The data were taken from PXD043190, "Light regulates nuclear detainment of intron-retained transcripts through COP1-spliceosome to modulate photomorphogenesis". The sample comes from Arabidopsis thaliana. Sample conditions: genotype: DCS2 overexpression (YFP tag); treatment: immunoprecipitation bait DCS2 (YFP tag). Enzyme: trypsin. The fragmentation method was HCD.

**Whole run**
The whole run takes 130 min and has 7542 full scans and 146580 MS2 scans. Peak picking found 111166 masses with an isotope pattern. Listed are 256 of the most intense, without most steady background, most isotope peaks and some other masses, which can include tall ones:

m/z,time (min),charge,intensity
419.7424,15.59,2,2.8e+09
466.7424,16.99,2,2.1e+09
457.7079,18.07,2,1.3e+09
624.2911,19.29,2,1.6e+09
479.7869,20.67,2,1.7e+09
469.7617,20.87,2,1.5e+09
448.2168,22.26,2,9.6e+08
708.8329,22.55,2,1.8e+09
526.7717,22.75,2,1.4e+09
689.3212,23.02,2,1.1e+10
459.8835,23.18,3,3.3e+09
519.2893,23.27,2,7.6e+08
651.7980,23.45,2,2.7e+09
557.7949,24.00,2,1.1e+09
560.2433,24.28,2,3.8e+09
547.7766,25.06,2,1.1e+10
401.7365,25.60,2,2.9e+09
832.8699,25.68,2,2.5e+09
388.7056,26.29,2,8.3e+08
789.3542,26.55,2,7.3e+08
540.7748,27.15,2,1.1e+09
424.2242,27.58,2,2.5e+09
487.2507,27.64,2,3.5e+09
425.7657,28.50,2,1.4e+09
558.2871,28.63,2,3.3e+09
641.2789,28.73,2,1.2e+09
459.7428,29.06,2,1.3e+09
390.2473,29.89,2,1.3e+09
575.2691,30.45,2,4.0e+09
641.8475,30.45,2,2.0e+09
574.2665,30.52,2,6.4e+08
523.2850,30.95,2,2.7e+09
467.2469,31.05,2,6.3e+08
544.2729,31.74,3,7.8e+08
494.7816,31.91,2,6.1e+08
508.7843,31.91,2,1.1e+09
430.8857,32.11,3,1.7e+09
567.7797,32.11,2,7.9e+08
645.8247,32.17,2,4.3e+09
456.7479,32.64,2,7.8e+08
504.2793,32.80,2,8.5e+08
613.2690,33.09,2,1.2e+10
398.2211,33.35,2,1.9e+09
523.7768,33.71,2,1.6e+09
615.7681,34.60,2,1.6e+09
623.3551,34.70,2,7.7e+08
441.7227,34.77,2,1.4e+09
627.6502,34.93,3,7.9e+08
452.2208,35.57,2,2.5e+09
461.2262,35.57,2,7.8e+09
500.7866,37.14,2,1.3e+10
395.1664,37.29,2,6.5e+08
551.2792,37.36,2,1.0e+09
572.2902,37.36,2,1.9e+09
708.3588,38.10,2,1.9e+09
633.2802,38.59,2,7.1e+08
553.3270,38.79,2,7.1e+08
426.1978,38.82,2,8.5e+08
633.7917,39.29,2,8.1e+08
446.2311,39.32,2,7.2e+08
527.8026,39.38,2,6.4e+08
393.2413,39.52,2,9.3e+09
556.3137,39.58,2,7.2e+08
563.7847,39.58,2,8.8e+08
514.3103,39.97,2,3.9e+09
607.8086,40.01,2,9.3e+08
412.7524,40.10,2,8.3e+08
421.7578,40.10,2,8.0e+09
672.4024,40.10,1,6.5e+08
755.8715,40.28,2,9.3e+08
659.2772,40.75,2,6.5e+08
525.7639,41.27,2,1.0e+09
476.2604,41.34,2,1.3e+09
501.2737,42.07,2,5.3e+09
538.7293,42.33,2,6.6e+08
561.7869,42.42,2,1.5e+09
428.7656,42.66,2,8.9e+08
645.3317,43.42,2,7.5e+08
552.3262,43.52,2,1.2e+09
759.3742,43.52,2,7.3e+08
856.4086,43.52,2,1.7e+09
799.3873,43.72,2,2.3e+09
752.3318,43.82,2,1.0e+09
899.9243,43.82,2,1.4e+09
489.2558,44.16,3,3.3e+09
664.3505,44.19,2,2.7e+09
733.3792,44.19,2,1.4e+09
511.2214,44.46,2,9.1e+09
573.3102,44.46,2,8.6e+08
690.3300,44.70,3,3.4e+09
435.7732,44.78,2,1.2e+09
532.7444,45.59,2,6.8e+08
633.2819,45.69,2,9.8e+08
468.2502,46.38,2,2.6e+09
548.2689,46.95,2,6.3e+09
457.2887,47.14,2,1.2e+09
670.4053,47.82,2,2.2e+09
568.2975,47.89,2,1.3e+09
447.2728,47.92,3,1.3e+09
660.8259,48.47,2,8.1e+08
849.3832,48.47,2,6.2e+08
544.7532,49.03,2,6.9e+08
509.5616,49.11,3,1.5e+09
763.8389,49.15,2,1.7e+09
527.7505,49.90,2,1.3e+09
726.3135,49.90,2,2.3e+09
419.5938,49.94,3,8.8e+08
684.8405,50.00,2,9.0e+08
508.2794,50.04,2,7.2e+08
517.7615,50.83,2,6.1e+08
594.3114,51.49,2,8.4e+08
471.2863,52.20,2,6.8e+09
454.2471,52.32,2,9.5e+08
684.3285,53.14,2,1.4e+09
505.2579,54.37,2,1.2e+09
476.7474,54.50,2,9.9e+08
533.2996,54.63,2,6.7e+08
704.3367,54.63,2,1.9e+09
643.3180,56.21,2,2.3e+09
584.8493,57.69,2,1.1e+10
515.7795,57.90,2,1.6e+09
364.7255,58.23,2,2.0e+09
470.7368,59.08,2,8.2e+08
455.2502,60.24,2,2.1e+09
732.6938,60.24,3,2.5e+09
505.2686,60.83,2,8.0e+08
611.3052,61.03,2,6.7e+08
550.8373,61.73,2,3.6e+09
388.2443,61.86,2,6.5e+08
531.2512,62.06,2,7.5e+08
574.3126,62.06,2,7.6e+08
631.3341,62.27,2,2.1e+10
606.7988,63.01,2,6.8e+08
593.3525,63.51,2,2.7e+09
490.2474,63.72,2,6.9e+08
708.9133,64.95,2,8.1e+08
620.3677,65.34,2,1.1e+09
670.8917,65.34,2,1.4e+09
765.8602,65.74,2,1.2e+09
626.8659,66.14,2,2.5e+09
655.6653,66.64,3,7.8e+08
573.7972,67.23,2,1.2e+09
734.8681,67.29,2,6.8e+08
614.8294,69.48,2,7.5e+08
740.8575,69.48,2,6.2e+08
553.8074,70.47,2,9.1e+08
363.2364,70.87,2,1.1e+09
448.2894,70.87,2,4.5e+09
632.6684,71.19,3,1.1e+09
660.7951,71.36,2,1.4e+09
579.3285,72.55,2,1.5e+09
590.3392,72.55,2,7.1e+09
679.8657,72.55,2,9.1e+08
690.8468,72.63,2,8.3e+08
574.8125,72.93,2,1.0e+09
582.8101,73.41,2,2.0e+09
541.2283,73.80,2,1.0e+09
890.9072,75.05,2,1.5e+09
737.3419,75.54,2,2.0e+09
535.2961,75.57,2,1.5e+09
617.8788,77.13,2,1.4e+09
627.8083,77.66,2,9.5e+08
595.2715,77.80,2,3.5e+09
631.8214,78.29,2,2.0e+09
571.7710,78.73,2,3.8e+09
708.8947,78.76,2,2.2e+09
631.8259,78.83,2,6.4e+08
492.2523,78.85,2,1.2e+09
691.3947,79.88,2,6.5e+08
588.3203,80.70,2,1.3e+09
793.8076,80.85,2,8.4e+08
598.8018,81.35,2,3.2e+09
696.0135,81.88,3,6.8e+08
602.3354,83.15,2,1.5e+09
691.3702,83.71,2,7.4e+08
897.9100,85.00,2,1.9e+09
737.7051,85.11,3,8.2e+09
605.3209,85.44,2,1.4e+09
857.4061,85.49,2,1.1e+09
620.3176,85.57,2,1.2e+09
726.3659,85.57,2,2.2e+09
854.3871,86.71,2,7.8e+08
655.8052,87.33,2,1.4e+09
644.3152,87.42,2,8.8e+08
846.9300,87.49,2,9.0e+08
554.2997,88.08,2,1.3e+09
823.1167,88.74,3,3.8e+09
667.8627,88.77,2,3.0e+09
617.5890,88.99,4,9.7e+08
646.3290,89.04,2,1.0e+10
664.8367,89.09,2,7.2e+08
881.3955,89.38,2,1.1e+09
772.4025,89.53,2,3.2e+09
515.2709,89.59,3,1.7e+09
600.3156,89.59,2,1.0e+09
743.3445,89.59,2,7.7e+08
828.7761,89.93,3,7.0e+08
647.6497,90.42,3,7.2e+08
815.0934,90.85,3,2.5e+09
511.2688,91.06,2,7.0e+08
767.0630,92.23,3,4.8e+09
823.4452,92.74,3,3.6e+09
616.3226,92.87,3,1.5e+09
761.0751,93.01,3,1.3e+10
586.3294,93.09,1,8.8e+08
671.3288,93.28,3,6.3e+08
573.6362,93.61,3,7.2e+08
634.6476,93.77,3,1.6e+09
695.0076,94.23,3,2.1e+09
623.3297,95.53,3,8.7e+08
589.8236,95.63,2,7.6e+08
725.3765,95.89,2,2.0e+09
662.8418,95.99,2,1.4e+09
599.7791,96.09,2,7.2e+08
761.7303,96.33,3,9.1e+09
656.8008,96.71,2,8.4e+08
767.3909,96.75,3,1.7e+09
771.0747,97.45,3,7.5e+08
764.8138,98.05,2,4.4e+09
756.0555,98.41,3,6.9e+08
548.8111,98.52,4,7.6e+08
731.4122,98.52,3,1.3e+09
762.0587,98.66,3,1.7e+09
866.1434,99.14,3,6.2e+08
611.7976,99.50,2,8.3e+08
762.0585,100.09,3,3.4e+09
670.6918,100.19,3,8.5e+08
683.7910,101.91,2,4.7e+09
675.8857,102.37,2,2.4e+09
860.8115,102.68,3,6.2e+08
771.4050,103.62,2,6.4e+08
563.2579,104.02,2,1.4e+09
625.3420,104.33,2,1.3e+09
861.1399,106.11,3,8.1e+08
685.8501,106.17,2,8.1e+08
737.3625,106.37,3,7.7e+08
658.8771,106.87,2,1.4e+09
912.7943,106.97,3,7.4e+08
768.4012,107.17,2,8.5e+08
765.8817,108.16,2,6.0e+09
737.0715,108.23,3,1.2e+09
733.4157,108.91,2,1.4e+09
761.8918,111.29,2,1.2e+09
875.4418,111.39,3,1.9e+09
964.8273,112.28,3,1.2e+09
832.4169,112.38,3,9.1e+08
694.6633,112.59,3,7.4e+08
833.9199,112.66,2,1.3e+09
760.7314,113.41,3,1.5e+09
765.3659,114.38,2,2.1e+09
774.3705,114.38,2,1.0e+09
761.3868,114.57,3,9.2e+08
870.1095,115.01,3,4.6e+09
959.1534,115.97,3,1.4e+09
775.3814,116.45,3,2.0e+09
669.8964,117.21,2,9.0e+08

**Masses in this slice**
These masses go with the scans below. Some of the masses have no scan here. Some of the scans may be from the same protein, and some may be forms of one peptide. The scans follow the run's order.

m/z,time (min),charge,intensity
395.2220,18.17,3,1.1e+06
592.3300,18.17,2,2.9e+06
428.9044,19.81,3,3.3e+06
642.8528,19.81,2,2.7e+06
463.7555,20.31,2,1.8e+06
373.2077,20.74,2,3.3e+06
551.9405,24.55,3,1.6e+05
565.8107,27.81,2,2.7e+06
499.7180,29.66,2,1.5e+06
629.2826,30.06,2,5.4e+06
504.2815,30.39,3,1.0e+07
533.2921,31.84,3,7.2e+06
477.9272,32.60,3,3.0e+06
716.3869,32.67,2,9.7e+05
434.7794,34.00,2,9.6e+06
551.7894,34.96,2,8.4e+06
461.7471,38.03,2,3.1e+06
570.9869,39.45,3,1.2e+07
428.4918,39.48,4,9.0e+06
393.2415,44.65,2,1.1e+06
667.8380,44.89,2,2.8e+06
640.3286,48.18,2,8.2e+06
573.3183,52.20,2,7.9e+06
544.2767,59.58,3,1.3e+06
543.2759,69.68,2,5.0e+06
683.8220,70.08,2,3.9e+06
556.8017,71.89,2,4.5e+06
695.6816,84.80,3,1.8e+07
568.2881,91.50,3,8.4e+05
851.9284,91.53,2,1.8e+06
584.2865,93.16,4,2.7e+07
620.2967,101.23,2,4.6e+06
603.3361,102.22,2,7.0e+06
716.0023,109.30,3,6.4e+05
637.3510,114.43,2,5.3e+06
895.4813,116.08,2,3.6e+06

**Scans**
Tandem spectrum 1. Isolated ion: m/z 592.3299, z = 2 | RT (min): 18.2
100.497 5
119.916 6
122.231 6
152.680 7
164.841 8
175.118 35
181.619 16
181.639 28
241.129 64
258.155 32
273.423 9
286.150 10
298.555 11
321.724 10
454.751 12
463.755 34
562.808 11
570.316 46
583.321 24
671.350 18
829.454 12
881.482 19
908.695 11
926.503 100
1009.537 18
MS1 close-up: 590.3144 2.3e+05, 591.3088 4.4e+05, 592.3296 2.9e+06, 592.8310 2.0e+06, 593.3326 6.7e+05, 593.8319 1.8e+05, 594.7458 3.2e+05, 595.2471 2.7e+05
Marked peaks: y_1 +R (175.118); y_8 (829.454); y_9 +P (926.503); y_9^2 (463.755); b_2 +TR (258.155); b_7 (671.350); b_9 +PI (881.482); b_10 +Q (1009.537); y_2-17 (286.150); y_9-18^2 (454.751); b_2-17 (241.129); precursor-18^2 (583.321)
Suggested sequence: TRPGTASPIQR
Confidence in the match: 99%
Other candidates: n/a
Protein: Probable plastid-lipid-associated protein 12, chloroplastic (PAP12, Q8LAP6)

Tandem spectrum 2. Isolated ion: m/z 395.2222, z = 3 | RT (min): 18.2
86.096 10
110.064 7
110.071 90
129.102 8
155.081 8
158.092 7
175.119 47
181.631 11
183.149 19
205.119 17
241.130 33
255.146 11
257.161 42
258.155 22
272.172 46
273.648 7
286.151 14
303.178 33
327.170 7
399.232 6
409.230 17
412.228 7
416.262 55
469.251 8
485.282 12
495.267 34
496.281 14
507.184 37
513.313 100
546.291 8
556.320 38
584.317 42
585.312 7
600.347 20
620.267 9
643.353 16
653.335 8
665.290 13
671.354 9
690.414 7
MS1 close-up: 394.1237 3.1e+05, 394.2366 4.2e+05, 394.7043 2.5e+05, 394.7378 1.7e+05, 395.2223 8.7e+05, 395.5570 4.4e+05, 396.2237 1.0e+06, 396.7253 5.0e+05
The same neutral mass as scan 1, in a different charge state and at about the same time. Shared peaks include scan 1's b_2, b_7 and y_1.
Marked peaks: y_1 +R (175.119); y_2 +Q (303.178); y_3 +I (416.262); y_4 +P (513.313); y_4^2 (257.161); y_5 +S (600.347); b_2 +TR (258.155); b_4 +PG (412.228); b_6 +TA (584.317); b_7 +S (671.354); y_1-17 (158.092); y_2-17 (286.151); y_3-17 (399.232); y_4-17 (496.281); b_2-17 (241.130); b_5-18 (495.267); b_7-18 (653.335); b_7-18^2 (327.170); a_6 (556.320); a_7 (643.353); internal PG (155.081); imm L/I (86.096)
Suggested sequence: TRPGTASPIQR
Confidence in the match: 99%
Other candidates: n/a
Protein: Probable plastid-lipid-associated protein 12, chloroplastic (PAP12, Q8LAP6)

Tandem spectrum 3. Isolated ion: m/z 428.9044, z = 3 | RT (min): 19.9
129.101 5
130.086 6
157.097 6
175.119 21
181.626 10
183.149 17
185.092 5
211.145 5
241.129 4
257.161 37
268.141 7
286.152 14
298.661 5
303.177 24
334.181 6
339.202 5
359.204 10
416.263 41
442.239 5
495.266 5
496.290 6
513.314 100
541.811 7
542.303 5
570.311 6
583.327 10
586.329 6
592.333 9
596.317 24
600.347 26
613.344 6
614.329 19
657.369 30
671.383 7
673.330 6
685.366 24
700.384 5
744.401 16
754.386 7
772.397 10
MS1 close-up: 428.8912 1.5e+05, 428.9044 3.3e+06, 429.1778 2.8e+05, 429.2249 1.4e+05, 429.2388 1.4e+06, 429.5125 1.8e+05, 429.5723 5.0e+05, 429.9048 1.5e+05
Compared with scan 1, the neutral mass is about 101.05 Da heavier. Recurring here: that scan's y_1. Moved by the same mass: scan 1's b_2 to 359.204 (b_3 here), b_7 to 772.397 (b_8 here).
Marked peaks: y_1 +R (175.119); y_2 +Q (303.177); y_3 +I (416.263); y_4 +P (513.314); y_4^2 (257.161); y_5 +S (600.347); y_6 +A (671.383); y_10^2 (541.811); y_11^2 +T (592.333); b_3 +TTR (359.204); b_6 +PGT (614.329); b_7 +A (685.366); b_8 +S (772.397); y_2-17 (286.152); y_4-17 (496.290); y_5-17 (583.327); b_2-18 (185.092); b_5-18 (495.266); b_6-18 (596.317); b_6-18^2 (298.661); b_7-18^2 (334.181); b_8-18 (754.386); a_6 (586.329); a_7 (657.369); a_8 (744.401); internal PI-28 (183.149); internal PI (211.145); internal PIQ (339.202)
Suggested sequence: TTRPGTASPIQR
Confidence in the match: 99%
Other candidates: n/a
Protein: Probable plastid-lipid-associated protein 12, chloroplastic (PAP12, Q8LAP6)

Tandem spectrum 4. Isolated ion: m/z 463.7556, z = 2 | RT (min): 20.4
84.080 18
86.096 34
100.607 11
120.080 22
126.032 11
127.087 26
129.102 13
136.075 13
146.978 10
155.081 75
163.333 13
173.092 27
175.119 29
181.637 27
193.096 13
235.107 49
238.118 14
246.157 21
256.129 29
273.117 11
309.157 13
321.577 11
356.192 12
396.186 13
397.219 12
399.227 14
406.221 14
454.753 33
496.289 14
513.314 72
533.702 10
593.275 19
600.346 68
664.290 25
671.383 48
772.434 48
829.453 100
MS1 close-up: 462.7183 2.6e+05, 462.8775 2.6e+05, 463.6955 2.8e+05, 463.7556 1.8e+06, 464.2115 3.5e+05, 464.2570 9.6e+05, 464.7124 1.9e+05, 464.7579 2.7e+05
Relative to scan 2, this peptide measures about 257.15 Da lighter. Shared peaks include that scan's y_1, y_4 and y_5. Moved by the same mass: scan 2's b_4 to 155.081 (b_2 here).
Marked peaks: y_1 +R (175.119); y_4 +PIQ (513.314); y_5 +S (600.346); y_6 +A (671.383); y_7 +T (772.434); y_8 +G (829.453); b_2 +PG (155.081); b_3 +T (256.129); y_4-17 (496.289); y_8-18^2 (406.221); b_3-18 (238.118); b_4-18 (309.157); b_5-18 (396.186); a_2 (127.087); precursor-18^2 (454.753); internal TA (173.092); imm L/I (86.096)
Suggested sequence: PGTASPIQR
Confidence in the match: 99%
Other candidates: n/a
Protein: Probable plastid-lipid-associated protein 12, chloroplastic (PAP12, Q8LAP6)

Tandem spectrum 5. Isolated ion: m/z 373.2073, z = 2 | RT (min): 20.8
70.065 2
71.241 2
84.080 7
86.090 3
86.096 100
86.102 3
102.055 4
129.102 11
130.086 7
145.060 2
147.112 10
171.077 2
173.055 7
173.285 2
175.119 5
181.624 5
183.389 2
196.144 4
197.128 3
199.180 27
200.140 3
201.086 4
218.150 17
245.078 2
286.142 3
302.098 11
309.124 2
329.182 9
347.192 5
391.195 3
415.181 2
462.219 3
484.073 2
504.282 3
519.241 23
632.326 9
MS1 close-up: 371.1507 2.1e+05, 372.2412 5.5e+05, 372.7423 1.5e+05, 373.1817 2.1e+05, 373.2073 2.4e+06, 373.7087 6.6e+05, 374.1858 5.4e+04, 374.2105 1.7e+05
Marked peaks: y_1 +K (147.112); y_2 +A (218.150); y_3 +E (347.192); y_4 +D (462.219); y_5 +G (519.241); y_6 +L (632.326); y_1-18 (129.102); y_1-17 (130.086); y_2-18 (200.140); y_3-18 (329.182); a_2 (199.180); internal GD-28 (145.060); internal GD (173.055); internal EA (201.086); internal DE (245.078); internal GDE (302.098); internal LGDE (415.181); imm K-17 (84.080); imm L/I (86.096); imm E (102.055)
Suggested sequence: LLGDEAK
Confidence in the match: 99%
Other candidates: n/a
Protein: Probable plastid-lipid-associated protein 12, chloroplastic (PAP12, Q8LAP6)

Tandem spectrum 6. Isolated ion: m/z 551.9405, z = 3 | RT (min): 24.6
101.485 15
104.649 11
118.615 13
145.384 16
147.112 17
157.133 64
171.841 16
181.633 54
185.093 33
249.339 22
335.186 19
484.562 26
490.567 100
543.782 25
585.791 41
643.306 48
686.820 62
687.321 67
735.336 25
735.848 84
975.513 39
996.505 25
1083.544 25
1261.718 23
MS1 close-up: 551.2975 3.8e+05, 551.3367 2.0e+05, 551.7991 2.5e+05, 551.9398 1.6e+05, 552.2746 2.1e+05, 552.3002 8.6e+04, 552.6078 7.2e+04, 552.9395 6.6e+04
Marked peaks: y_1 +K (147.112); y_3 +TS (335.186); y_9 (996.505); y_10 +S (1083.544); y_11^2 +S (585.791); y_12^2 +D (643.306); y_13^2 +S (686.820); y_14^2 +P (735.336); y_14^3 (490.567); a_2 (157.133); y_13^2 13C (687.321)
Suggested sequence: LAPSDSSGSYTRPTSK
Confidence in the match: 99%
Other candidates: n/a
Protein: At5g44000 (MRH10.11, Q1H5B1)

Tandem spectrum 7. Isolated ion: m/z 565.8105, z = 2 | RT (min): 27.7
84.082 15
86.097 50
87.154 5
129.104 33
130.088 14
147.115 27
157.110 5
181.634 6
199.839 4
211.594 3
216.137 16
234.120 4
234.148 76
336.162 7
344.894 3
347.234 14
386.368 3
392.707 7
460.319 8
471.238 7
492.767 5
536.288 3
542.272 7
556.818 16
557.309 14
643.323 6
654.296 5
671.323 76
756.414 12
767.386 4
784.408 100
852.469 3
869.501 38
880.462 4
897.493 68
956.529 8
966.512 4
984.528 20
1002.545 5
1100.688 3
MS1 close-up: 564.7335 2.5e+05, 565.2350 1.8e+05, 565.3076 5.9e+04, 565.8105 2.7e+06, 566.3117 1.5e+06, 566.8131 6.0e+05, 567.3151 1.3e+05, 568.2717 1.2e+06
Marked peaks: y_1 +K (147.115); y_2 +S (234.148); y_3 +L (347.234); y_4 +L (460.319); b_4 (471.238); b_5 +A (542.272); b_6 +E (671.323); b_6^2 (336.162); b_7 +L (784.408); b_7^2 (392.707); b_8 +L (897.493); b_9 +S (984.528); b_9^2 (492.767); y_1-18 (129.104); y_1-17 (130.088); y_2-18 (216.137); y_9-18 (956.529); b_6-17 (654.296); b_7-17 (767.386); b_8-17 (880.462); b_9-18 (966.512); a_6 (643.323); a_7 (756.414); a_8 (869.501); precursor-18^2 (556.818); precursor-17^2 (557.309); imm K-17 (84.082); imm L/I (86.097)
Suggested sequence: RNAEAELLSK
Confidence in the match: 99%
Other candidates: n/a
Protein: Uncharacterized protein At1g32220, chloroplastic (At1g32220, Q9FVR6)

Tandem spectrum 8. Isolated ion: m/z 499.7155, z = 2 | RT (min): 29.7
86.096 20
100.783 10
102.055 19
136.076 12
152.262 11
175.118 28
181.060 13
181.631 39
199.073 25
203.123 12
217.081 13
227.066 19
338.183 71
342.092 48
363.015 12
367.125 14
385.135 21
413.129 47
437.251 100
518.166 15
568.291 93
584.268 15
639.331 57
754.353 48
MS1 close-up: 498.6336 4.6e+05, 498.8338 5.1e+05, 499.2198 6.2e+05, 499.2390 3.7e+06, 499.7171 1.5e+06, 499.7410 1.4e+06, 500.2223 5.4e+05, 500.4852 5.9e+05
Marked peaks: y_1 +R (175.118); y_2 +Y (338.183); y_3 +V (437.251); y_4 +M (568.291); y_5 +A (639.331); y_6 +D (754.353); b_2-18 (227.066); b_3-18 (342.092); b_4-18 (413.129); a_1 (102.055); a_2 (217.081); imm Y (136.076)
Suggested sequence: EDDAMVYR
Confidence in the match: 99%
Other candidates: n/a
Protein: AB hydrolase-1 domain-containing protein (AXX17_At4g14470, A0A178UU19)

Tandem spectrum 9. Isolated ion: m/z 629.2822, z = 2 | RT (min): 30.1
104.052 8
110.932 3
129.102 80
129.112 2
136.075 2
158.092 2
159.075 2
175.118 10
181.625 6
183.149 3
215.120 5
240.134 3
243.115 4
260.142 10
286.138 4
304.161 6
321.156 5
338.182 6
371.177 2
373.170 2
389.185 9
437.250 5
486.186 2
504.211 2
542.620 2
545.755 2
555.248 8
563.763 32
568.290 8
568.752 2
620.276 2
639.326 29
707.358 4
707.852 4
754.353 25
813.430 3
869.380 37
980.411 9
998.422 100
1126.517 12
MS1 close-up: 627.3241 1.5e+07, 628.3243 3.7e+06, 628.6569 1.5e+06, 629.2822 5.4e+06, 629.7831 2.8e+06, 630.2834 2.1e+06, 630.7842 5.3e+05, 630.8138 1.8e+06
Compared with scan 8, the neutral mass is about 259.13 Da heavier. The peaks in common include that scan's y_1, y_2, y_3, y_4, y_5 and y_6.
Marked peaks: y_1 +R (175.118); y_2 +Y (338.182); y_3 +V (437.250); y_4 +M (568.290); y_5 +A (639.326); y_6 +D (754.353); y_7 +D (869.380); y_8 +E (998.422); y_9 +K (1126.517); y_9^2 (563.763); b_2 +MK (260.142); b_3 +E (389.185); b_4 +D (504.211); y_1-17 (158.092); y_2-17 (321.156); y_8-18 (980.411); y_9-17^2 (555.248); b_2-17 (243.115); b_3-18 (371.177); precursor-18^2 (620.276); internal KED (373.170); imm M (104.052); imm R (129.112); imm Y (136.075)
Suggested sequence: MKEDDAMVYR
Confidence in the match: 99%
Other candidates: n/a
Protein: AB hydrolase-1 domain-containing protein (AXX17_At4g14470, A0A178UU19)

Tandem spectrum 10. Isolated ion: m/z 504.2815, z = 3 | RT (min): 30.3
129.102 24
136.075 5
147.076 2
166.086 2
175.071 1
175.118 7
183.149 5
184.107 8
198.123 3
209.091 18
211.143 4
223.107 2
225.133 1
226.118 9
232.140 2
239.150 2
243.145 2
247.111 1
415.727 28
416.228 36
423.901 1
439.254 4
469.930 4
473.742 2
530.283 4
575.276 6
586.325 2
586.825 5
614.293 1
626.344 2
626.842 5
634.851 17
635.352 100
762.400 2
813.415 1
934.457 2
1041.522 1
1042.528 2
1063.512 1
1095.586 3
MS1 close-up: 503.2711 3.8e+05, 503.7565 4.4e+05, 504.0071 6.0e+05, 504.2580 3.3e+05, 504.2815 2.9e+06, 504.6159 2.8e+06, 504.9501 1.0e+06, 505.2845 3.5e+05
Marked peaks: y_1 +R (175.118); y_5 (575.276); y_7^2 +VR (415.727); y_10^2 +LLD (586.325); y_11^2 +P (634.851); b_2 +NK (243.145); y_7-17 (813.415); y_9-17 (1041.522); b_2-18 (225.133); b_2-17 (226.118); internal PLLD (439.254)
Suggested sequence: NKPLLDVRPSSER
Confidence in the match: 90%
Other candidates: n/a
Protein: Rhodanese-like domain-containing protein 11, chloroplastic (STR11, Q0WWT7)

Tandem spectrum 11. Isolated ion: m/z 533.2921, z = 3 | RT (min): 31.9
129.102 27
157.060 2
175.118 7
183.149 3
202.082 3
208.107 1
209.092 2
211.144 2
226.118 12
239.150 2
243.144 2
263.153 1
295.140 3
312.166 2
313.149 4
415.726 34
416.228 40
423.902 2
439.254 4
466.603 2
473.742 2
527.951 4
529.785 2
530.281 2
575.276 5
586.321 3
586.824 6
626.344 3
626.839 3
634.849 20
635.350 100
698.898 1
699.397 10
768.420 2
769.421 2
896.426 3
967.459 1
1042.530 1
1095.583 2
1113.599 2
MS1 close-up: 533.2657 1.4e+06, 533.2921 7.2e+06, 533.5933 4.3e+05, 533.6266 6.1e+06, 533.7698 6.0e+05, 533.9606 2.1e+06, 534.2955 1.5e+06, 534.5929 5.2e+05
Compared with scan 10, this peptide measures about 87.03 Da heavier. The peaks in common include that scan's y_1, y_5, y_7^2, y_10^2 and y_11^2.
Marked peaks: y_1 +R (175.118); y_5 (575.276); y_7^2 +VR (415.726); y_9^2 +LD (529.785); y_10^2 +L (586.321); y_11^2 +P (634.849); y_12^2 +K (698.898); b_2 +SN (202.082); b_7 (768.420); b_3-18 (312.166); b_3-17 (313.149); internal PLLD (439.254); y_9^2 13C (530.281)
Suggested sequence: SNKPLLDVRPSSER
Confidence in the match: 99%
Other candidates: n/a
Protein: Rhodanese-like domain-containing protein 11, chloroplastic (STR11, Q0WWT7)

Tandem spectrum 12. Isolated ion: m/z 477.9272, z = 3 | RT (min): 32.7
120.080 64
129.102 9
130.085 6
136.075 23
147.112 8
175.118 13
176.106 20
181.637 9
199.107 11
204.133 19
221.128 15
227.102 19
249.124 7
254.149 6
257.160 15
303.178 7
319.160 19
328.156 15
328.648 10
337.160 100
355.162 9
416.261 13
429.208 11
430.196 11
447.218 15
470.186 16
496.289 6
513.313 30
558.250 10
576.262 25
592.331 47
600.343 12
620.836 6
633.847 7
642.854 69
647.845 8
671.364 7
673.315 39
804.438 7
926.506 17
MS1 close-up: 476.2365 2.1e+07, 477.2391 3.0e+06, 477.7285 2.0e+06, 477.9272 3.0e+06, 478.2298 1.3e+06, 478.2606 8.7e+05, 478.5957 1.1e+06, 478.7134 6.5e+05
Relative to scan 3, the neutral mass is about 147.07 Da heavier. Shared peaks include scan 3's y_1, y_2, y_3, y_4, y_4^2, y_5 and y_11^2.
Marked peaks: y_1 +R (175.118); y_2 +Q (303.178); y_3 +I (416.261); y_4 +P (513.313); y_4^2 (257.160); y_5 +S (600.343); y_9 (926.506); y_11^2 +TR (592.331); y_12^2 +T (642.854); b_2 +FT (249.124); y_4-17 (496.289); y_12-18^2 (633.847); a_2 (221.128); imm F (120.080)
Suggested sequence: FTTRPGTASPIQR
Confidence in the match: 99%
Other candidates: n/a
Protein: Probable plastid-lipid-associated protein 12, chloroplastic (PAP12, Q8LAP6)

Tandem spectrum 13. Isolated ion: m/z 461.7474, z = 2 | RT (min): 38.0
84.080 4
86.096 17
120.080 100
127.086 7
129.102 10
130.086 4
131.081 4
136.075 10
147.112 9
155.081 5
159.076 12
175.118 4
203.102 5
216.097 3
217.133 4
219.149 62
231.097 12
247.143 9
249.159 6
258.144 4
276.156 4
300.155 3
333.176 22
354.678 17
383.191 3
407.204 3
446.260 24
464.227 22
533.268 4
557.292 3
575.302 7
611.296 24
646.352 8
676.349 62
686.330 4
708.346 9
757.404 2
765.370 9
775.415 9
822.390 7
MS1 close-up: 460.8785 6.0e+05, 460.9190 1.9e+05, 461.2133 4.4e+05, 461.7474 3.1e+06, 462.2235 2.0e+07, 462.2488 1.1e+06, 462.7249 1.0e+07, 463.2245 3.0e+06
Marked peaks: y_1 +K (147.112); y_2 +E (276.156); y_3 +G (333.176); y_4 +I (446.260); y_5 +E (575.302); y_6 +T (676.349); y_7 +V (775.415); b_2 +FV (247.143); y_1-18 (129.102); y_1-17 (130.086); y_2-18 (258.144); y_5-18 (557.292); y_7-18 (757.404); a_2 (219.149); internal TE-28 (203.102); internal TE (231.097); internal EIG (300.155); imm K-17 (84.080); imm L/I (86.096); imm F (120.080)
Suggested sequence: FVTEIGEK
Confidence in the match: 99%
Other candidates: n/a
Protein: Conserved oligomeric Golgi complex subunit 5 (COG5, Q9C9V9)
Likely co-fragmented peptide: TGGPFGTMR (2+), giving b_2 (159.076); y_1 (175.118); b_3 (216.097); y_3 (407.204); y_4 (464.227); y_5 (611.296); y_6 (708.346); y_7 (765.370); y_8 (822.390)

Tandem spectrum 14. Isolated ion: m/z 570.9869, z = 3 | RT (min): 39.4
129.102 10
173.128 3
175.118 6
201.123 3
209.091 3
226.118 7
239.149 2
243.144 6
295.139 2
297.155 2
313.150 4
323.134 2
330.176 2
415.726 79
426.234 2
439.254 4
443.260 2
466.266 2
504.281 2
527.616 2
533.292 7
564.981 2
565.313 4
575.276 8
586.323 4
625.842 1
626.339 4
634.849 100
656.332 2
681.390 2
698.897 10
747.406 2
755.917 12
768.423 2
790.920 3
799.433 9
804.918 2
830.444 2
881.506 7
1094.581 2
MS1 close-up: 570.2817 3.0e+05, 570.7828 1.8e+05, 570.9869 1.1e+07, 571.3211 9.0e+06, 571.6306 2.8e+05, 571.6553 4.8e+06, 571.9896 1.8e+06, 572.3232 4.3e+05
Relative to scan 11, the neutral mass is about 113.08 Da heavier. Shared peaks include scan 11's y_1, y_5, y_7^2, y_10^2, y_11^2 and y_12^2. Shifted by that mass: scan 11's b_7 to 881.506 (b_8 here).
Marked peaks: y_1 +R (175.118); y_5 (575.276); y_7 +VR (830.444); y_7^2 (415.726); y_10^2 +LLD (586.323); y_11^2 +P (634.849); y_12^2 +K (698.897); y_12^3 (466.266); y_13^2 +N (755.917); y_13^3 (504.281); y_14^2 +S (799.433); y_14^3 (533.292); b_2 +LS (201.123); b_4 +NK (443.260); b_8 (881.506); y_11-18^2 (625.842); y_11-17^2 (626.339); y_13-17^2 (747.406); y_14-17^2 (790.920); b_3-18 (297.155); b_4-17 (426.234); a_2 (173.128); precursor-18^3 (564.981); precursor-17^3 (565.313); internal NK (243.144); internal SNK (330.176); internal PLLD (439.254)
Suggested sequence: LSNKPLLDVRPSSER
Confidence in the match: 99%
Other candidates: n/a
Protein: Rhodanese-like domain-containing protein 11, chloroplastic (STR11, Q0WWT7)

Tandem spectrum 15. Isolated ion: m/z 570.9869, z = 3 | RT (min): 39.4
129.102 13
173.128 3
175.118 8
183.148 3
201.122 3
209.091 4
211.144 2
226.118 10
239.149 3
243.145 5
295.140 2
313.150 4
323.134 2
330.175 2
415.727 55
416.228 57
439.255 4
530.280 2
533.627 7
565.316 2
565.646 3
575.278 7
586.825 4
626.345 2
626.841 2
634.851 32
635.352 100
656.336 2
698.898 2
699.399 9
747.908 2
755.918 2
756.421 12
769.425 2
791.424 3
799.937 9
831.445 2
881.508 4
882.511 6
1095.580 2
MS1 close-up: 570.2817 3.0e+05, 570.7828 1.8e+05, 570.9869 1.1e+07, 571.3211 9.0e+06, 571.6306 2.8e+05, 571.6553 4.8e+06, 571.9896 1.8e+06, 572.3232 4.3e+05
The same precursor as scan 14 and at about the same time. Recurring here: that scan's b_2, b_8, y_1, y_5, y_7^2, y_11^2, y_12^2 and y_13^2.
Marked peaks: y_1 +R (175.118); y_5 (575.278); y_7^2 +VR (415.727); y_11^2 (634.851); y_12^2 +K (698.898); y_13^2 +N (755.918); b_2 +LS (201.122); b_8 (881.508); a_2 (173.128); precursor-17^3 (565.316); internal SNK (330.175); internal PLLD (439.255); y_7^2 13C (416.228); precursor-17^3 13C (565.646)
Suggested sequence: LSNKPLLDVRPSSER
Confidence in the match: 90%
Other candidates: n/a
Protein: Rhodanese-like domain-containing protein 11, chloroplastic (STR11, Q0WWT7)

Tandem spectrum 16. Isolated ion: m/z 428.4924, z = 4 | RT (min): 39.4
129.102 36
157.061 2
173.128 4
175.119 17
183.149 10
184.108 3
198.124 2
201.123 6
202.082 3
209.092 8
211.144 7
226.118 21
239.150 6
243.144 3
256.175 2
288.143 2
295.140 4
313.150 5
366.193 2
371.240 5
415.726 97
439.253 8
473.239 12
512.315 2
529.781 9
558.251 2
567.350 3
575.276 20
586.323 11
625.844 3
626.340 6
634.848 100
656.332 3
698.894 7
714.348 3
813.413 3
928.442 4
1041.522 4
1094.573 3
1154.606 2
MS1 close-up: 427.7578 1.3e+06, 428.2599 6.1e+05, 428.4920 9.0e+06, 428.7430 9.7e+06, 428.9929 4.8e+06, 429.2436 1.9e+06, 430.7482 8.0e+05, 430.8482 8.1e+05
Same neutral mass as scan 14, in a different charge state and at about the same time. Shared peaks include that scan's b_2, y_1, y_5, y_7^2, y_10^2, y_11^2 and y_12^2.
Marked peaks: y_1 +R (175.119); y_5 (575.276); y_5^2 (288.143); y_6^2 +R (366.193); y_7^2 +V (415.726); y_8^2 +D (473.239); y_9^2 +L (529.781); y_10^2 +L (586.323); y_11^2 +P (634.848); y_12^2 +K (698.894); b_2 +LS (201.123); y_5-17 (558.251); y_6-17 (714.348); y_7-17 (813.413); y_8-17 (928.442); y_9-17 (1041.522); y_10-17 (1154.606); y_11-18^2 (625.844); y_11-17^2 (626.340); a_2 (173.128); internal PL-28 (183.149); internal SN (202.082); internal PL (211.144); internal NK (243.144); internal VR (256.175); internal PLLD (439.253)
Suggested sequence: LSNKPLLDVRPSSER
Confidence in the match: 99%
Other candidates: n/a
Protein: Rhodanese-like domain-containing protein 11, chloroplastic (STR11, Q0WWT7)

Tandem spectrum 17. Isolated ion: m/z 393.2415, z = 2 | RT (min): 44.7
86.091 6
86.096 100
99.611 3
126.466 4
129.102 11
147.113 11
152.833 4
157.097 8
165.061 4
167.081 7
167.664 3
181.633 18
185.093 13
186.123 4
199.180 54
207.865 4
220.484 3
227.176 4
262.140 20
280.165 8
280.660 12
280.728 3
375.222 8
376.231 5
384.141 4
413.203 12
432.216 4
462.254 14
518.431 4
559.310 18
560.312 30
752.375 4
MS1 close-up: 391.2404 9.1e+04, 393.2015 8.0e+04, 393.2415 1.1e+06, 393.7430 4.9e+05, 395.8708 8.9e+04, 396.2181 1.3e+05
Marked peaks: y_1 +K (147.113); y_2 +D (262.140); y_3 +L (375.222); y_4 +S (462.254); y_5 +P (559.310); b_2 +LI (227.176); y_1-18 (129.102); a_2 (199.180); internal PS-28 (157.097); internal PS-18 (167.081); internal PS (185.093); internal PSLD (413.203); imm L/I (86.096)
Suggested sequence: LIPSLDK
Confidence in the match: 95%
Other candidates: n/a
Protein: At5g44000 (MRH10.11, Q1H5B1)

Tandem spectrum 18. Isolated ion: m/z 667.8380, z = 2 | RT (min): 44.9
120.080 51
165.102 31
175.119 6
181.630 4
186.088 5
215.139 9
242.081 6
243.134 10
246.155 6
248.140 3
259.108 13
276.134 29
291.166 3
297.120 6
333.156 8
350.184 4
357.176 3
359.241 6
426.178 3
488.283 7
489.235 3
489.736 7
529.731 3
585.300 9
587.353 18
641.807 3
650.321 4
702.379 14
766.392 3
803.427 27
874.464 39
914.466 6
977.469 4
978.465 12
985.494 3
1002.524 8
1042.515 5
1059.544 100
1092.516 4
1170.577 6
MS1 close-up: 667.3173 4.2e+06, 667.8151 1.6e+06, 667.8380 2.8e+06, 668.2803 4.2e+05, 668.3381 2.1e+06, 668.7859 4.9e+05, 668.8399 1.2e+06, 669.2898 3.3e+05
Marked peaks: y_1 +R (175.119); y_2 +A (246.155); y_3 +I (359.241); y_4 +E (488.283); y_5 +V (587.353); y_6 +D (702.379); y_7 +T (803.427); y_8 +A (874.464); y_9 +Q (1002.524); y_10 +G (1059.544); b_2 +FQ (276.134); b_3 +G (333.156); y_9-17 (985.494); y_10-17 (1042.515); y_11-17 (1170.577); y_11-18^2 (585.300); b_2-17 (259.108); a_2 (248.140); internal QG (186.088); internal EI-28 (215.139); internal EI (243.134); imm F (120.080)
Suggested sequence: FQGQATDVEIAR
Confidence in the match: 99%
Other candidates: n/a
Protein: ATP-dependent Clp protease proteolytic subunit-related protein 4, chloroplastic (CLPR4, Q8LB10)

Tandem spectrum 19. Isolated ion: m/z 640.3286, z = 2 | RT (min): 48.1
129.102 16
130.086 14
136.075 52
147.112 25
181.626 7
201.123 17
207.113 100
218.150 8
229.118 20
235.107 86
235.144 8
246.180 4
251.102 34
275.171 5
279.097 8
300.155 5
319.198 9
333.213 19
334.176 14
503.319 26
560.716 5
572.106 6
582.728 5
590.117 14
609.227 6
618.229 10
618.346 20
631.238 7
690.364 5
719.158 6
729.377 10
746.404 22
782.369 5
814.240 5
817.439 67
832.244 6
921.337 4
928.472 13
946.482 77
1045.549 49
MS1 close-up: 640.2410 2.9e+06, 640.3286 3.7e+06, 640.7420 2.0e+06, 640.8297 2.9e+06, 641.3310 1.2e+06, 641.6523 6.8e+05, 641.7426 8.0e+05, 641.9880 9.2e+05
Marked peaks: y_1 +K (147.112); y_2 +V (246.180); y_3 +S (333.213); y_5 +GL (503.319); y_6 +D (618.346); y_7 +Q (746.404); y_8 +A (817.439); y_9 +E (946.482); y_10 +V (1045.549); b_2 +AY (235.107); b_3 +V (334.176); y_1-18 (129.102); y_1-17 (130.086); y_7-17 (729.377); y_9-18 (928.472); a_2 (207.113); internal LS (201.123); internal VE (229.118); internal VEA (300.155); imm Y (136.075)
Suggested sequence: AYVEAQDGLSVK
Confidence in the match: 99%
Other candidates: n/a
Protein: 15-cis-phytoene desaturase, chloroplastic/chromoplastic (PDS, Q07356)

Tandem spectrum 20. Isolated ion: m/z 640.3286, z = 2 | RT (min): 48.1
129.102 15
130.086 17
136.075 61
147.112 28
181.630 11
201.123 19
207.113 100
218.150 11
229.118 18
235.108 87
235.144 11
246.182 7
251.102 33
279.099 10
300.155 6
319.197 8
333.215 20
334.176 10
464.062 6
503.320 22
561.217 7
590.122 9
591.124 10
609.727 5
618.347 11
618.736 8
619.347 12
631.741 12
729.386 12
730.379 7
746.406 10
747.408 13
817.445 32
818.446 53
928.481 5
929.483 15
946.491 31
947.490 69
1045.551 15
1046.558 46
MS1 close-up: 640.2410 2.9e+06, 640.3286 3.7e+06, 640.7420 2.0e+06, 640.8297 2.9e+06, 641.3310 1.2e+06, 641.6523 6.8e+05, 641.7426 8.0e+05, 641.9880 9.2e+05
The same precursor as scan 19 and at about the same time. Shared peaks include that scan's y_2, y_3, y_5, y_6, y_7, y_8, y_9 and y_10.
Marked peaks: y_1 +K (147.112); y_2 +V (246.182); y_3 +S (333.215); y_5 +GL (503.320); y_6 +D (618.347); y_7 +Q (746.406); y_8 +A (817.445); y_9 +E (946.491); y_10 +V (1045.551); b_2 +AY (235.108); b_3 +V (334.176); y_1-18 (129.102); y_1-17 (130.086); y_7-17 (729.386); y_9-18 (928.481); a_2 (207.113); internal LS (201.123); internal VE (229.118); internal VEA (300.155); imm Y (136.075)
Suggested sequence: AYVEAQDGLSVK
Confidence in the match: 99%
Other candidates: n/a
Protein: 15-cis-phytoene desaturase, chloroplastic/chromoplastic (PDS, Q07356)

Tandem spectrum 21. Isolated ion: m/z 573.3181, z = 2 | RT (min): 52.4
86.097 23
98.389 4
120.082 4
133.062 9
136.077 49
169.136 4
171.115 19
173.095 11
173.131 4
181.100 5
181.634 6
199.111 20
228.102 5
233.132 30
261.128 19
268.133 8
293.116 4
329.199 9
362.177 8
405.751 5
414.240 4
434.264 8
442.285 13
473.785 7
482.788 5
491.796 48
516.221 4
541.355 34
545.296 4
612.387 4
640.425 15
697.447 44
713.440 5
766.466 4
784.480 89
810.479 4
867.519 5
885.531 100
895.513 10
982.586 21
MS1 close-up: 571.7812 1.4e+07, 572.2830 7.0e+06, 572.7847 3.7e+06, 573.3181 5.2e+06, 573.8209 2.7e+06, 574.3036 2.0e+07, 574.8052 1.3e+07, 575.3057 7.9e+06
Marked peaks: y_2 +PG (173.095); y_3 +R (329.199); y_4 +L (442.285); y_5 +V (541.355); y_6 +V (640.425); y_7 +G (697.447); y_8 +S (784.480); y_9 +T (885.531); y_10 +P (982.586); y_10^2 (491.796); b_2 +YP (261.128); b_3 +T (362.177); y_8-18 (766.466); y_9-18 (867.519); y_9-18^2 (434.264); y_10-18^2 (482.788); a_2 (233.132); internal PT-28 (171.115); internal PT-18 (181.100); internal PT (199.111); imm L/I (86.097); imm Y (136.077)
Suggested sequence: YPTSGVVLRPG
Confidence in the match: 99%
Other candidates: n/a
Protein: Uncharacterized protein At1g32220, chloroplastic (At1g32220, Q9FVR6)

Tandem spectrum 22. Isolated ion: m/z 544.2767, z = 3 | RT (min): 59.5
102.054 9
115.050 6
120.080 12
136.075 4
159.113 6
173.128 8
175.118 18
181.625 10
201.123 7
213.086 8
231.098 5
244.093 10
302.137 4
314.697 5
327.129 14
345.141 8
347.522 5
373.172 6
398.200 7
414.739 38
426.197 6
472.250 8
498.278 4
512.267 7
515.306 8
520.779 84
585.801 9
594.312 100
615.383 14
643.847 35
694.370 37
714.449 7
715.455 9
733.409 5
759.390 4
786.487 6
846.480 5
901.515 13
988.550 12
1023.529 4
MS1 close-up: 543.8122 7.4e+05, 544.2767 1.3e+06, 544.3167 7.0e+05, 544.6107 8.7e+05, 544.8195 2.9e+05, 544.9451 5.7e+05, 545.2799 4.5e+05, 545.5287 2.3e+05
Marked peaks: y_1 +R (175.118); y_4 +PSR (515.306); y_5^2 +I (314.697); y_7^2 +AE (414.739); y_8^2 +D (472.250); y_9^2 +P (520.779); y_10^2 +F (594.312); y_11^2 +V (643.847); y_12^2 +T (694.370); b_2 +GG (115.050); b_3 +E (244.093); b_4 +T (345.141); y_4-17 (498.278); y_9-17 (1023.529); y_9-17^2 (512.267); y_10-17^2 (585.801); b_4-18 (327.129); b_5-18 (426.197); internal TV-28 (173.128); internal TV (201.123); internal PD (213.086); internal ET (231.098); imm E (102.054); imm F (120.080)
Suggested sequence: GGETVFPDAEIPSRR
Confidence in the match: 99%
Other candidates: n/a
Protein: Probable prolyl 4-hydroxylase 4 (P4H4, Q8LAN3)

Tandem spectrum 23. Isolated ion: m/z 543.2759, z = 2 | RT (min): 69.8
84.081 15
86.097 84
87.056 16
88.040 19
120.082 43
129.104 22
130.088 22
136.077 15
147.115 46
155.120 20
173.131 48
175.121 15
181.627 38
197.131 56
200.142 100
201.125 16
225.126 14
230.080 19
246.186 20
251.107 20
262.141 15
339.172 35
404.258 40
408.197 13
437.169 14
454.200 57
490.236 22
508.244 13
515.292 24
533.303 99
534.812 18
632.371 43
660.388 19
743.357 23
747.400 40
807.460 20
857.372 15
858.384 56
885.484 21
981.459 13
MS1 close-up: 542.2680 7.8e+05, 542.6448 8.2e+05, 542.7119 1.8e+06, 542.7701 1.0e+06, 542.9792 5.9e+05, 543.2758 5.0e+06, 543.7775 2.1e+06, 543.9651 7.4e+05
Marked peaks: y_1 +K (147.115); y_2 +V (246.186); y_4 +SA (404.258); y_5 +E (533.303); y_6 +V (632.371); y_7 +D (747.400); b_2 +[Gln->pyro-Glu]-QL (225.126); b_3 +N (339.172); b_4 +D (454.200); y_1-18 (129.104); y_1-17 (130.088); y_5-18 (515.292); b_4-17 (437.169); a_2 (197.131); internal ND (230.080); imm K-17 (84.081); imm L/I (86.097); imm N (87.056); imm D (88.040)
Suggested sequence: [Gln->pyro-Glu]-QLNDVESAVK
Confidence in the match: 99%
Other candidates: n/a
Protein: Probable plastid-lipid-associated protein 12, chloroplastic (PAP12, Q8LAP6)

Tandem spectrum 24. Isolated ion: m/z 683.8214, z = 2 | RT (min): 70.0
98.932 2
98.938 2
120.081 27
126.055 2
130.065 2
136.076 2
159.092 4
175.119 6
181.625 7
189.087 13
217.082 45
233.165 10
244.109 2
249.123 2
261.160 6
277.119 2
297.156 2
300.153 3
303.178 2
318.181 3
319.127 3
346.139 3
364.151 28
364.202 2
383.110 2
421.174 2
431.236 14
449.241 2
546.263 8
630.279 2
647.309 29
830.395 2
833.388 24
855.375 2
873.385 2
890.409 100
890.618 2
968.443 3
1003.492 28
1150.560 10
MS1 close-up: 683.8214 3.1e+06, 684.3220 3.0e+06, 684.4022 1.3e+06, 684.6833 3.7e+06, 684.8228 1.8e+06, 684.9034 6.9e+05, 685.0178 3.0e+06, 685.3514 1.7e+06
Marked peaks: y_1 +R (175.119); y_2 +Q (303.178); y_3 +Q (431.236); y_4 +D (546.263); y_5 +T (647.309); y_6 +W (833.388); y_7 +G (890.409); y_8 +L (1003.492); y_9 +F (1150.560); b_2 +SE (217.082); b_3 +F (364.151); y_5-17 (630.279); y_7-17 (873.385); b_3-18 (346.139); a_2 (189.087); internal FL-28 (233.165); internal GW (244.109); internal EF-28 (249.123); internal FL (261.160); internal EF (277.119); internal FLG (318.181); imm F (120.081); imm W (159.092)
Suggested sequence: SEFLGWTDQQR
Confidence in the match: 99%
Other candidates: n/a
Protein: Rhodanese-like domain-containing protein 11, chloroplastic (STR11, Q0WWT7)

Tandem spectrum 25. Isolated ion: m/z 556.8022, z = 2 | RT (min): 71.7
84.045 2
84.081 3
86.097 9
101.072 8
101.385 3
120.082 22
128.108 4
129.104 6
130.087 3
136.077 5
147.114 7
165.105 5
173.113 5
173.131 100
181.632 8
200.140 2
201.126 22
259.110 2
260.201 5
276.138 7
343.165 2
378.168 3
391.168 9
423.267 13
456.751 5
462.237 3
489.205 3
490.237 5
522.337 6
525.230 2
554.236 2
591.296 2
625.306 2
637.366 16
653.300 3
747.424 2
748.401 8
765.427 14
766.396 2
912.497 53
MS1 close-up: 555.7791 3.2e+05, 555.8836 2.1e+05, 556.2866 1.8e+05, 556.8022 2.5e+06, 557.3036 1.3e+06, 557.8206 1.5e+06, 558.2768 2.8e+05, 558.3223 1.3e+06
Marked peaks: y_1 +K (147.114); y_2 +L (260.201); y_3 +Y (423.267); y_4 +V (522.337); y_5 +D (637.366); y_6 +Q (765.427); y_7 +F (912.497); y_7^2 (456.751); b_2 +TV (201.126); y_1-18 (129.104); y_1-17 (130.087); y_6-17 (748.401); a_2 (173.131); internal FQ (276.138); internal QDV (343.165); internal FQD (391.168); internal VFQD (490.237); imm Q-17 (84.045); imm K-17 (84.081); imm L/I (86.097); imm Q (101.072); imm F (120.082); imm Y (136.077)
Suggested sequence: TVFQDVYLK
Confidence in the match: 99%
Other candidates: n/a
Protein: Probable plastid-lipid-associated protein 12, chloroplastic (PAP12, Q8LAP6)

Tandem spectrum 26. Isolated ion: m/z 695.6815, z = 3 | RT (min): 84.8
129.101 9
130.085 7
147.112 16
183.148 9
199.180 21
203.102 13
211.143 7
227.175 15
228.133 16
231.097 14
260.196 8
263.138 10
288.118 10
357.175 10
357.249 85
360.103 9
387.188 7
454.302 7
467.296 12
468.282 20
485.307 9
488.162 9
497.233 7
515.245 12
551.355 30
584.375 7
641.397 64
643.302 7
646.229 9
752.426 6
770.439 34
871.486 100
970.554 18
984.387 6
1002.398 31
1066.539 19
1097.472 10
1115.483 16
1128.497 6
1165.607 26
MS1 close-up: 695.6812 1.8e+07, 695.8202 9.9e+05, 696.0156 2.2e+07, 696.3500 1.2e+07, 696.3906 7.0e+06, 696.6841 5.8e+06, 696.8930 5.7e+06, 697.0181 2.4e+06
Marked peaks: y_1 +K (147.112); y_2 +L (260.196); y_3 +P (357.249); y_4 +Q (485.307); y_5 +V (584.375); y_6 +G (641.397); y_7 +E (770.439); y_8 +T (871.486); y_9 +V (970.554); b_3 +GGL (228.133); b_4 +E (357.175); b_6 +SA (515.245); b_7 +Q (643.302); b_10 +DED (1002.398); b_11 +L (1115.483); y_1-18 (129.101); y_1-17 (130.085); y_4-18 (467.296); y_4-17 (468.282); y_7-18 (752.426); b_6-18 (497.233); b_10-18 (984.387); b_11-18 (1097.472); internal PL-28 (183.148); internal TE-28 (203.102); internal PL (211.143); internal TE (231.097); internal ESA (288.118); internal DED (360.103); internal GLES (387.188); internal QDED (488.162)
Suggested sequence: GGLESAQDEDLVTEGVQPLK
Confidence in the match: 99%
Other candidates: n/a
Protein: Rhodanese-like domain-containing protein 11, chloroplastic (STR11, Q0WWT7)

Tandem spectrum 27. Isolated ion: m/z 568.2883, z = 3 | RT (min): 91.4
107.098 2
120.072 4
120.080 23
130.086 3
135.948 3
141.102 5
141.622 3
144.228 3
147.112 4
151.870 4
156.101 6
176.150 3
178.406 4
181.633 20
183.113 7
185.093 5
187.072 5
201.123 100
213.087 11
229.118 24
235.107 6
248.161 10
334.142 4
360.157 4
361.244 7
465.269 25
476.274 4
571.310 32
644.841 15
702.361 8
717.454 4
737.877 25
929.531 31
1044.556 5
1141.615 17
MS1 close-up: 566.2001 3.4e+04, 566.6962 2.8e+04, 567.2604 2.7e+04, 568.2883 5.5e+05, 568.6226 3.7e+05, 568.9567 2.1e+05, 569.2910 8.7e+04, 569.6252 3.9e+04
Marked peaks: y_1 +K (147.112); y_2 +T (248.161); y_3 +L (361.244); y_4 +D (476.274); y_6 +KI (717.454); y_8 +PD (929.531); y_8^2 (465.269); y_9 +D (1044.556); y_10 +P (1141.615); y_10^2 (571.310); y_11^2 +F (644.841); y_12^2 +D (702.361); y_13^2 +A (737.877); b_2 +DL (229.118); y_1-17 (130.086); a_2 (201.123); internal PD-28 (185.093); internal AD (187.072); internal PD (213.087); internal ADF (334.142); internal DFP (360.157); imm F (120.080)
Suggested sequence: DLADFPDPDKIDLTK
Confidence in the match: 99%
Other candidates: n/a
Protein: Conserved oligomeric Golgi complex subunit 5 (COG5, Q9C9V9)

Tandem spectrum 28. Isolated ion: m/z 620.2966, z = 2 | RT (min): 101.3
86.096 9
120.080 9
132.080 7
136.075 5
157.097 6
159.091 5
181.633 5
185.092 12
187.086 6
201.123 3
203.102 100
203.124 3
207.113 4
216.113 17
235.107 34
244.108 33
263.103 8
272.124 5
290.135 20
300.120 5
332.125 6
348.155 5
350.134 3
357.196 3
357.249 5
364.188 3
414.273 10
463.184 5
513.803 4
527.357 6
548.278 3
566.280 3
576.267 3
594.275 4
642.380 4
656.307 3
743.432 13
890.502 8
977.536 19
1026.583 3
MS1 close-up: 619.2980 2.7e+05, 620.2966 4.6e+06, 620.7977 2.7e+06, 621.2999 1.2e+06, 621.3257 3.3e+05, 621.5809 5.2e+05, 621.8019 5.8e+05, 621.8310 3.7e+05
Marked peaks: y_2 +PS (203.102); y_3 +S (290.135); y_5 +YL (566.280); b_2 +GW (244.108); b_3 +L (357.196); y_2-18 (185.092); y_3-18 (272.124); b_6-18 (656.307); a_2 (216.113); internal LS (201.123); internal YLS (364.188); imm L/I (86.096); imm Y (136.075); imm W (159.091)
Suggested sequence: GWLDTTYLSPS
Confidence in the match: 99%
Other candidates: n/a
Protein: Probable plastid-lipid-associated protein 12, chloroplastic (PAP12, Q8LAP6)

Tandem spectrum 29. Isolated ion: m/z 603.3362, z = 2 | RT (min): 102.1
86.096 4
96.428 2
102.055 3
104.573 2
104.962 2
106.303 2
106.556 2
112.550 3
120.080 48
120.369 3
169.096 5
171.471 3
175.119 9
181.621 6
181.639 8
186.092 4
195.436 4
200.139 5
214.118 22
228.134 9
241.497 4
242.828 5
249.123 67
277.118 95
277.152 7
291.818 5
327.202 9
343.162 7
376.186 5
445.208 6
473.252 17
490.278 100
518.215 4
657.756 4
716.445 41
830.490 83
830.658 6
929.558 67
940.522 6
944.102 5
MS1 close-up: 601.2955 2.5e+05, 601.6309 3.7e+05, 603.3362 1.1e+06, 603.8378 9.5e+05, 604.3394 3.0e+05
Marked peaks: y_1 +R (175.119); y_4 +PAF (490.278); y_6 +II (716.445); y_7 +N (830.490); y_8 +V (929.558); b_2 +FE (277.118); b_3 +V (376.186); y_4-17 (473.252); a_2 (249.123); internal PA (169.096); internal NI-28 (200.139); internal VN (214.118); internal NI (228.134); internal VNI (327.202); internal EVN (343.162); imm L/I (86.096); imm E (102.055); imm F (120.080)
Suggested sequence: FEVNIIPAFR
Confidence in the match: 99%
Other candidates: n/a
Protein: Probable plastid-lipid-associated protein 12, chloroplastic (PAP12, Q8LAP6)

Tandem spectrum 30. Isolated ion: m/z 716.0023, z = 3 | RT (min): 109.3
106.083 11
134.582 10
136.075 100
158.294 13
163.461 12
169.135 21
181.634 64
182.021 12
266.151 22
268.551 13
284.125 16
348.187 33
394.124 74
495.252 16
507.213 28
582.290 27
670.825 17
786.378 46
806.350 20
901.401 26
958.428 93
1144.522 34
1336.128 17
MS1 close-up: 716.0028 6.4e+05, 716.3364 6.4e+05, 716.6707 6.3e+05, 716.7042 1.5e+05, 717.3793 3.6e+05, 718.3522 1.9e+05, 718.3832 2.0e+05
Marked peaks: y_4 (348.187); y_5 +F (495.252); y_6 +S (582.290); y_8 +GF (786.378); y_9 +D (901.401); y_10 +G (958.428); y_12 +SV (1144.522); y_14^2 +PV (670.825); b_3 +DDY (394.124); b_4 +L (507.213); b_7 +IDA (806.350); internal DAP (284.125); imm Y (136.075)
Suggested sequence: DDYLIDAPVSVGDGFSFSGGK
Confidence in the match: 99%
Other candidates: n/a
Protein: AB hydrolase-1 domain-containing protein (AXX17_At4g14470, A0A178UU19)

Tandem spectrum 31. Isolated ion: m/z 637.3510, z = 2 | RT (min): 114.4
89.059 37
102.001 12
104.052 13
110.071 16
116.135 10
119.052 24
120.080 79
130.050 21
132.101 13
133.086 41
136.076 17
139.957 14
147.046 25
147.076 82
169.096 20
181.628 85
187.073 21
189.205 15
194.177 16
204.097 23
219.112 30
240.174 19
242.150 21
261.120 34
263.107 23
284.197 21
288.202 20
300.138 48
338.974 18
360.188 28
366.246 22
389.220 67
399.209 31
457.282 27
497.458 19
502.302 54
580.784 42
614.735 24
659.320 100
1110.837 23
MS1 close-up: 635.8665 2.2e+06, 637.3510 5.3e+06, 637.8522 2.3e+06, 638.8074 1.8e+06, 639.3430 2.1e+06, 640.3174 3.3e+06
Marked peaks: y_1 +Q (147.076); y_2 +G (204.097); y_3 +G (261.120); y_4 +V (360.188); y_7 +PAM (659.320); b_2 +FA (219.112); b_4 +IG (389.220); b_5 +L (502.302); y_1-17 (130.050); y_2-17 (187.073); internal PA (169.096); internal AIG (242.150); internal IGL (284.197); internal PAM (300.138); internal PAMV (399.209); imm M (104.052); imm F (120.080)
Suggested sequence: FAIGLLPAMVGGQ
Confidence in the match: 99%
Other candidates: n/a
Protein: 15-cis-phytoene desaturase, chloroplastic/chromoplastic (PDS, Q07356)

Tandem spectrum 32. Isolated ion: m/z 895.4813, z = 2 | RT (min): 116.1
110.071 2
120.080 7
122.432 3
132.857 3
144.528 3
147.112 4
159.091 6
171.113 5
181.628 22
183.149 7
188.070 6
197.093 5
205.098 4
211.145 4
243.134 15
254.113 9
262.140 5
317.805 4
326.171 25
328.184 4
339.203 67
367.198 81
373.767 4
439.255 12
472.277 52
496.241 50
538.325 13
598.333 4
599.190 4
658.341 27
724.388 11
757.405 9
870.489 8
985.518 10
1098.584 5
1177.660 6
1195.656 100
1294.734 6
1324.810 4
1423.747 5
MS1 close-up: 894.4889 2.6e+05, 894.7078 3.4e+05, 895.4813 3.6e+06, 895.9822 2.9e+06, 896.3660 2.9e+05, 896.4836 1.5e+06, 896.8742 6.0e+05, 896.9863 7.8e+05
Marked peaks: y_1 +K (147.112); y_2 +D (262.140); y_4 +PL (472.277); y_6 +GE (658.341); y_7 +V (757.405); y_8 +L (870.489); y_9 +D (985.518); y_11 +PL (1195.656); y_11^2 (598.333); y_12 +V (1294.734); y_13 +E (1423.747); b_2 +VN[Ammonia-loss] (197.093); b_3 +G (254.113); b_4 +I (367.198); b_5 +E (496.241); y_11-18 (1177.660); a_4 (339.203); internal GI (171.113); internal PL-28 (183.149); internal PL (211.145); internal IE (243.134); internal EVP (326.171); internal DLV (328.184); internal IEVP (439.255); internal PLDLV (538.325)
Suggested sequence: VN[Ammonia-loss]GIEVPLDLVGEPLDK
Confidence in the match: 75%
Other candidates: n/a
Protein: Uncharacterized protein At1g32220, chloroplastic (At1g32220, Q9FVR6), if the peptide is right

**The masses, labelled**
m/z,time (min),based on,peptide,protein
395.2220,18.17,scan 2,TRPGTASPIQR,PAP12
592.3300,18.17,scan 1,TRPGTASPIQR,PAP12
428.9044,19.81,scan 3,TTRPGTASPIQR,PAP12
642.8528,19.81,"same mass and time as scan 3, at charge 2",TTRPGTASPIQR,PAP12
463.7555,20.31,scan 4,PGTASPIQR,PAP12
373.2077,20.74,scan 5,LLGDEAK,PAP12
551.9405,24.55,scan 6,LAPSDSSGSYTRPTSK,MRH10.11
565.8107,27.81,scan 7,RNAEAELLSK,At1g32220
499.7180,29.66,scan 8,EDDAMVYR,AB hydrolase-1 domain-containing protein (A0A178UU19)
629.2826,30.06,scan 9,MKEDDAMVYR,AB hydrolase-1 domain-containing protein (A0A178UU19)
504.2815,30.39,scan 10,NKPLLDVRPSSER,STR11
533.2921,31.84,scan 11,SNKPLLDVRPSSER,STR11
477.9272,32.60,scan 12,FTTRPGTASPIQR,PAP12
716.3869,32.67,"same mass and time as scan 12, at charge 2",FTTRPGTASPIQR,PAP12
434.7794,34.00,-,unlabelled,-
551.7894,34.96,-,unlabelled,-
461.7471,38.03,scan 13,FVTEIGEK,COG5
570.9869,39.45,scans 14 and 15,LSNKPLLDVRPSSER,STR11
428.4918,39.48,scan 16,LSNKPLLDVRPSSER,STR11
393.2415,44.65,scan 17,LIPSLDK,MRH10.11
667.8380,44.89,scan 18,FQGQATDVEIAR,CLPR4
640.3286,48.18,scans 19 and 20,AYVEAQDGLSVK,PDS
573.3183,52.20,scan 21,YPTSGVVLRPG,At1g32220
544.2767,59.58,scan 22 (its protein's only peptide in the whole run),GGETVFPDAEIPSRR,P4H4 (rests on one peptide)
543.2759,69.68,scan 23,[Gln->pyro-Glu]-QLNDVESAVK,PAP12
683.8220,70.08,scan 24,SEFLGWTDQQR,STR11
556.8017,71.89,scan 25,TVFQDVYLK,PAP12
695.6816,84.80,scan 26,GGLESAQDEDLVTEGVQPLK,STR11
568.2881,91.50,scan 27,DLADFPDPDKIDLTK,COG5
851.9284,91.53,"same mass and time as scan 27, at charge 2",DLADFPDPDKIDLTK,COG5
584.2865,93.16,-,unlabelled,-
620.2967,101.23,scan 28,GWLDTTYLSPS,PAP12
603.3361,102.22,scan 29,FEVNIIPAFR,PAP12
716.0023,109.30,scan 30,DDYLIDAPVSVGDGFSFSGGK,AB hydrolase-1 domain-containing protein (A0A178UU19)
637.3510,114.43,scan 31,FAIGLLPAMVGGQ,PDS
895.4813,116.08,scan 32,VN[Ammonia-loss]GIEVPLDLVGEPLDK (uncertain),"At1g32220, if the peptide is right"

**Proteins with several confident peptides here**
- Scans 1, 2, 3, 4, 5, 12, 23, 25, 28 and 29: 9 peptides of Probable plastid-lipid-associated protein 12, chloroplastic (PAP12, Q8LAP6). These scans cover residues 96-105, 130-142, 151-159, 219-236 and 333-342 of its 409 residues.
- Scans 6 and 17: 2 peptides of At5g44000 (MRH10.11, Q1H5B1). These scans cover residues 75-90 and 161-167 of its 399 residues.
- Scans 7 and 21: 2 peptides of Uncharacterized protein At1g32220, chloroplastic (At1g32220, Q9FVR6). These scans cover residues 190-210 of its 296 residues. Scan 32 may belong here too.
- Scans 8, 9 and 30: 3 peptides of AB hydrolase-1 domain-containing protein (AXX17_At4g14470, A0A178UU19). These scans cover residues 51-71 and 306-315 of its 418 residues.
- Scans 10, 11, 14, 15, 16, 24 and 26: 5 peptides of Rhodanese-like domain-containing protein 11, chloroplastic (STR11, Q0WWT7). These scans cover residues 102-116, 210-229 and 237-247 of its 292 residues.
- Scans 13 and 27: 2 peptides of Conserved oligomeric Golgi complex subunit 5 (COG5, Q9C9V9). These scans cover residues 182-196 and 225-232 of its 832 residues.
- Scans 19, 20 and 31: 2 peptides of 15-cis-phytoene desaturase, chloroplastic/chromoplastic (PDS, Q07356). These scans cover residues 221-245 of its 566 residues.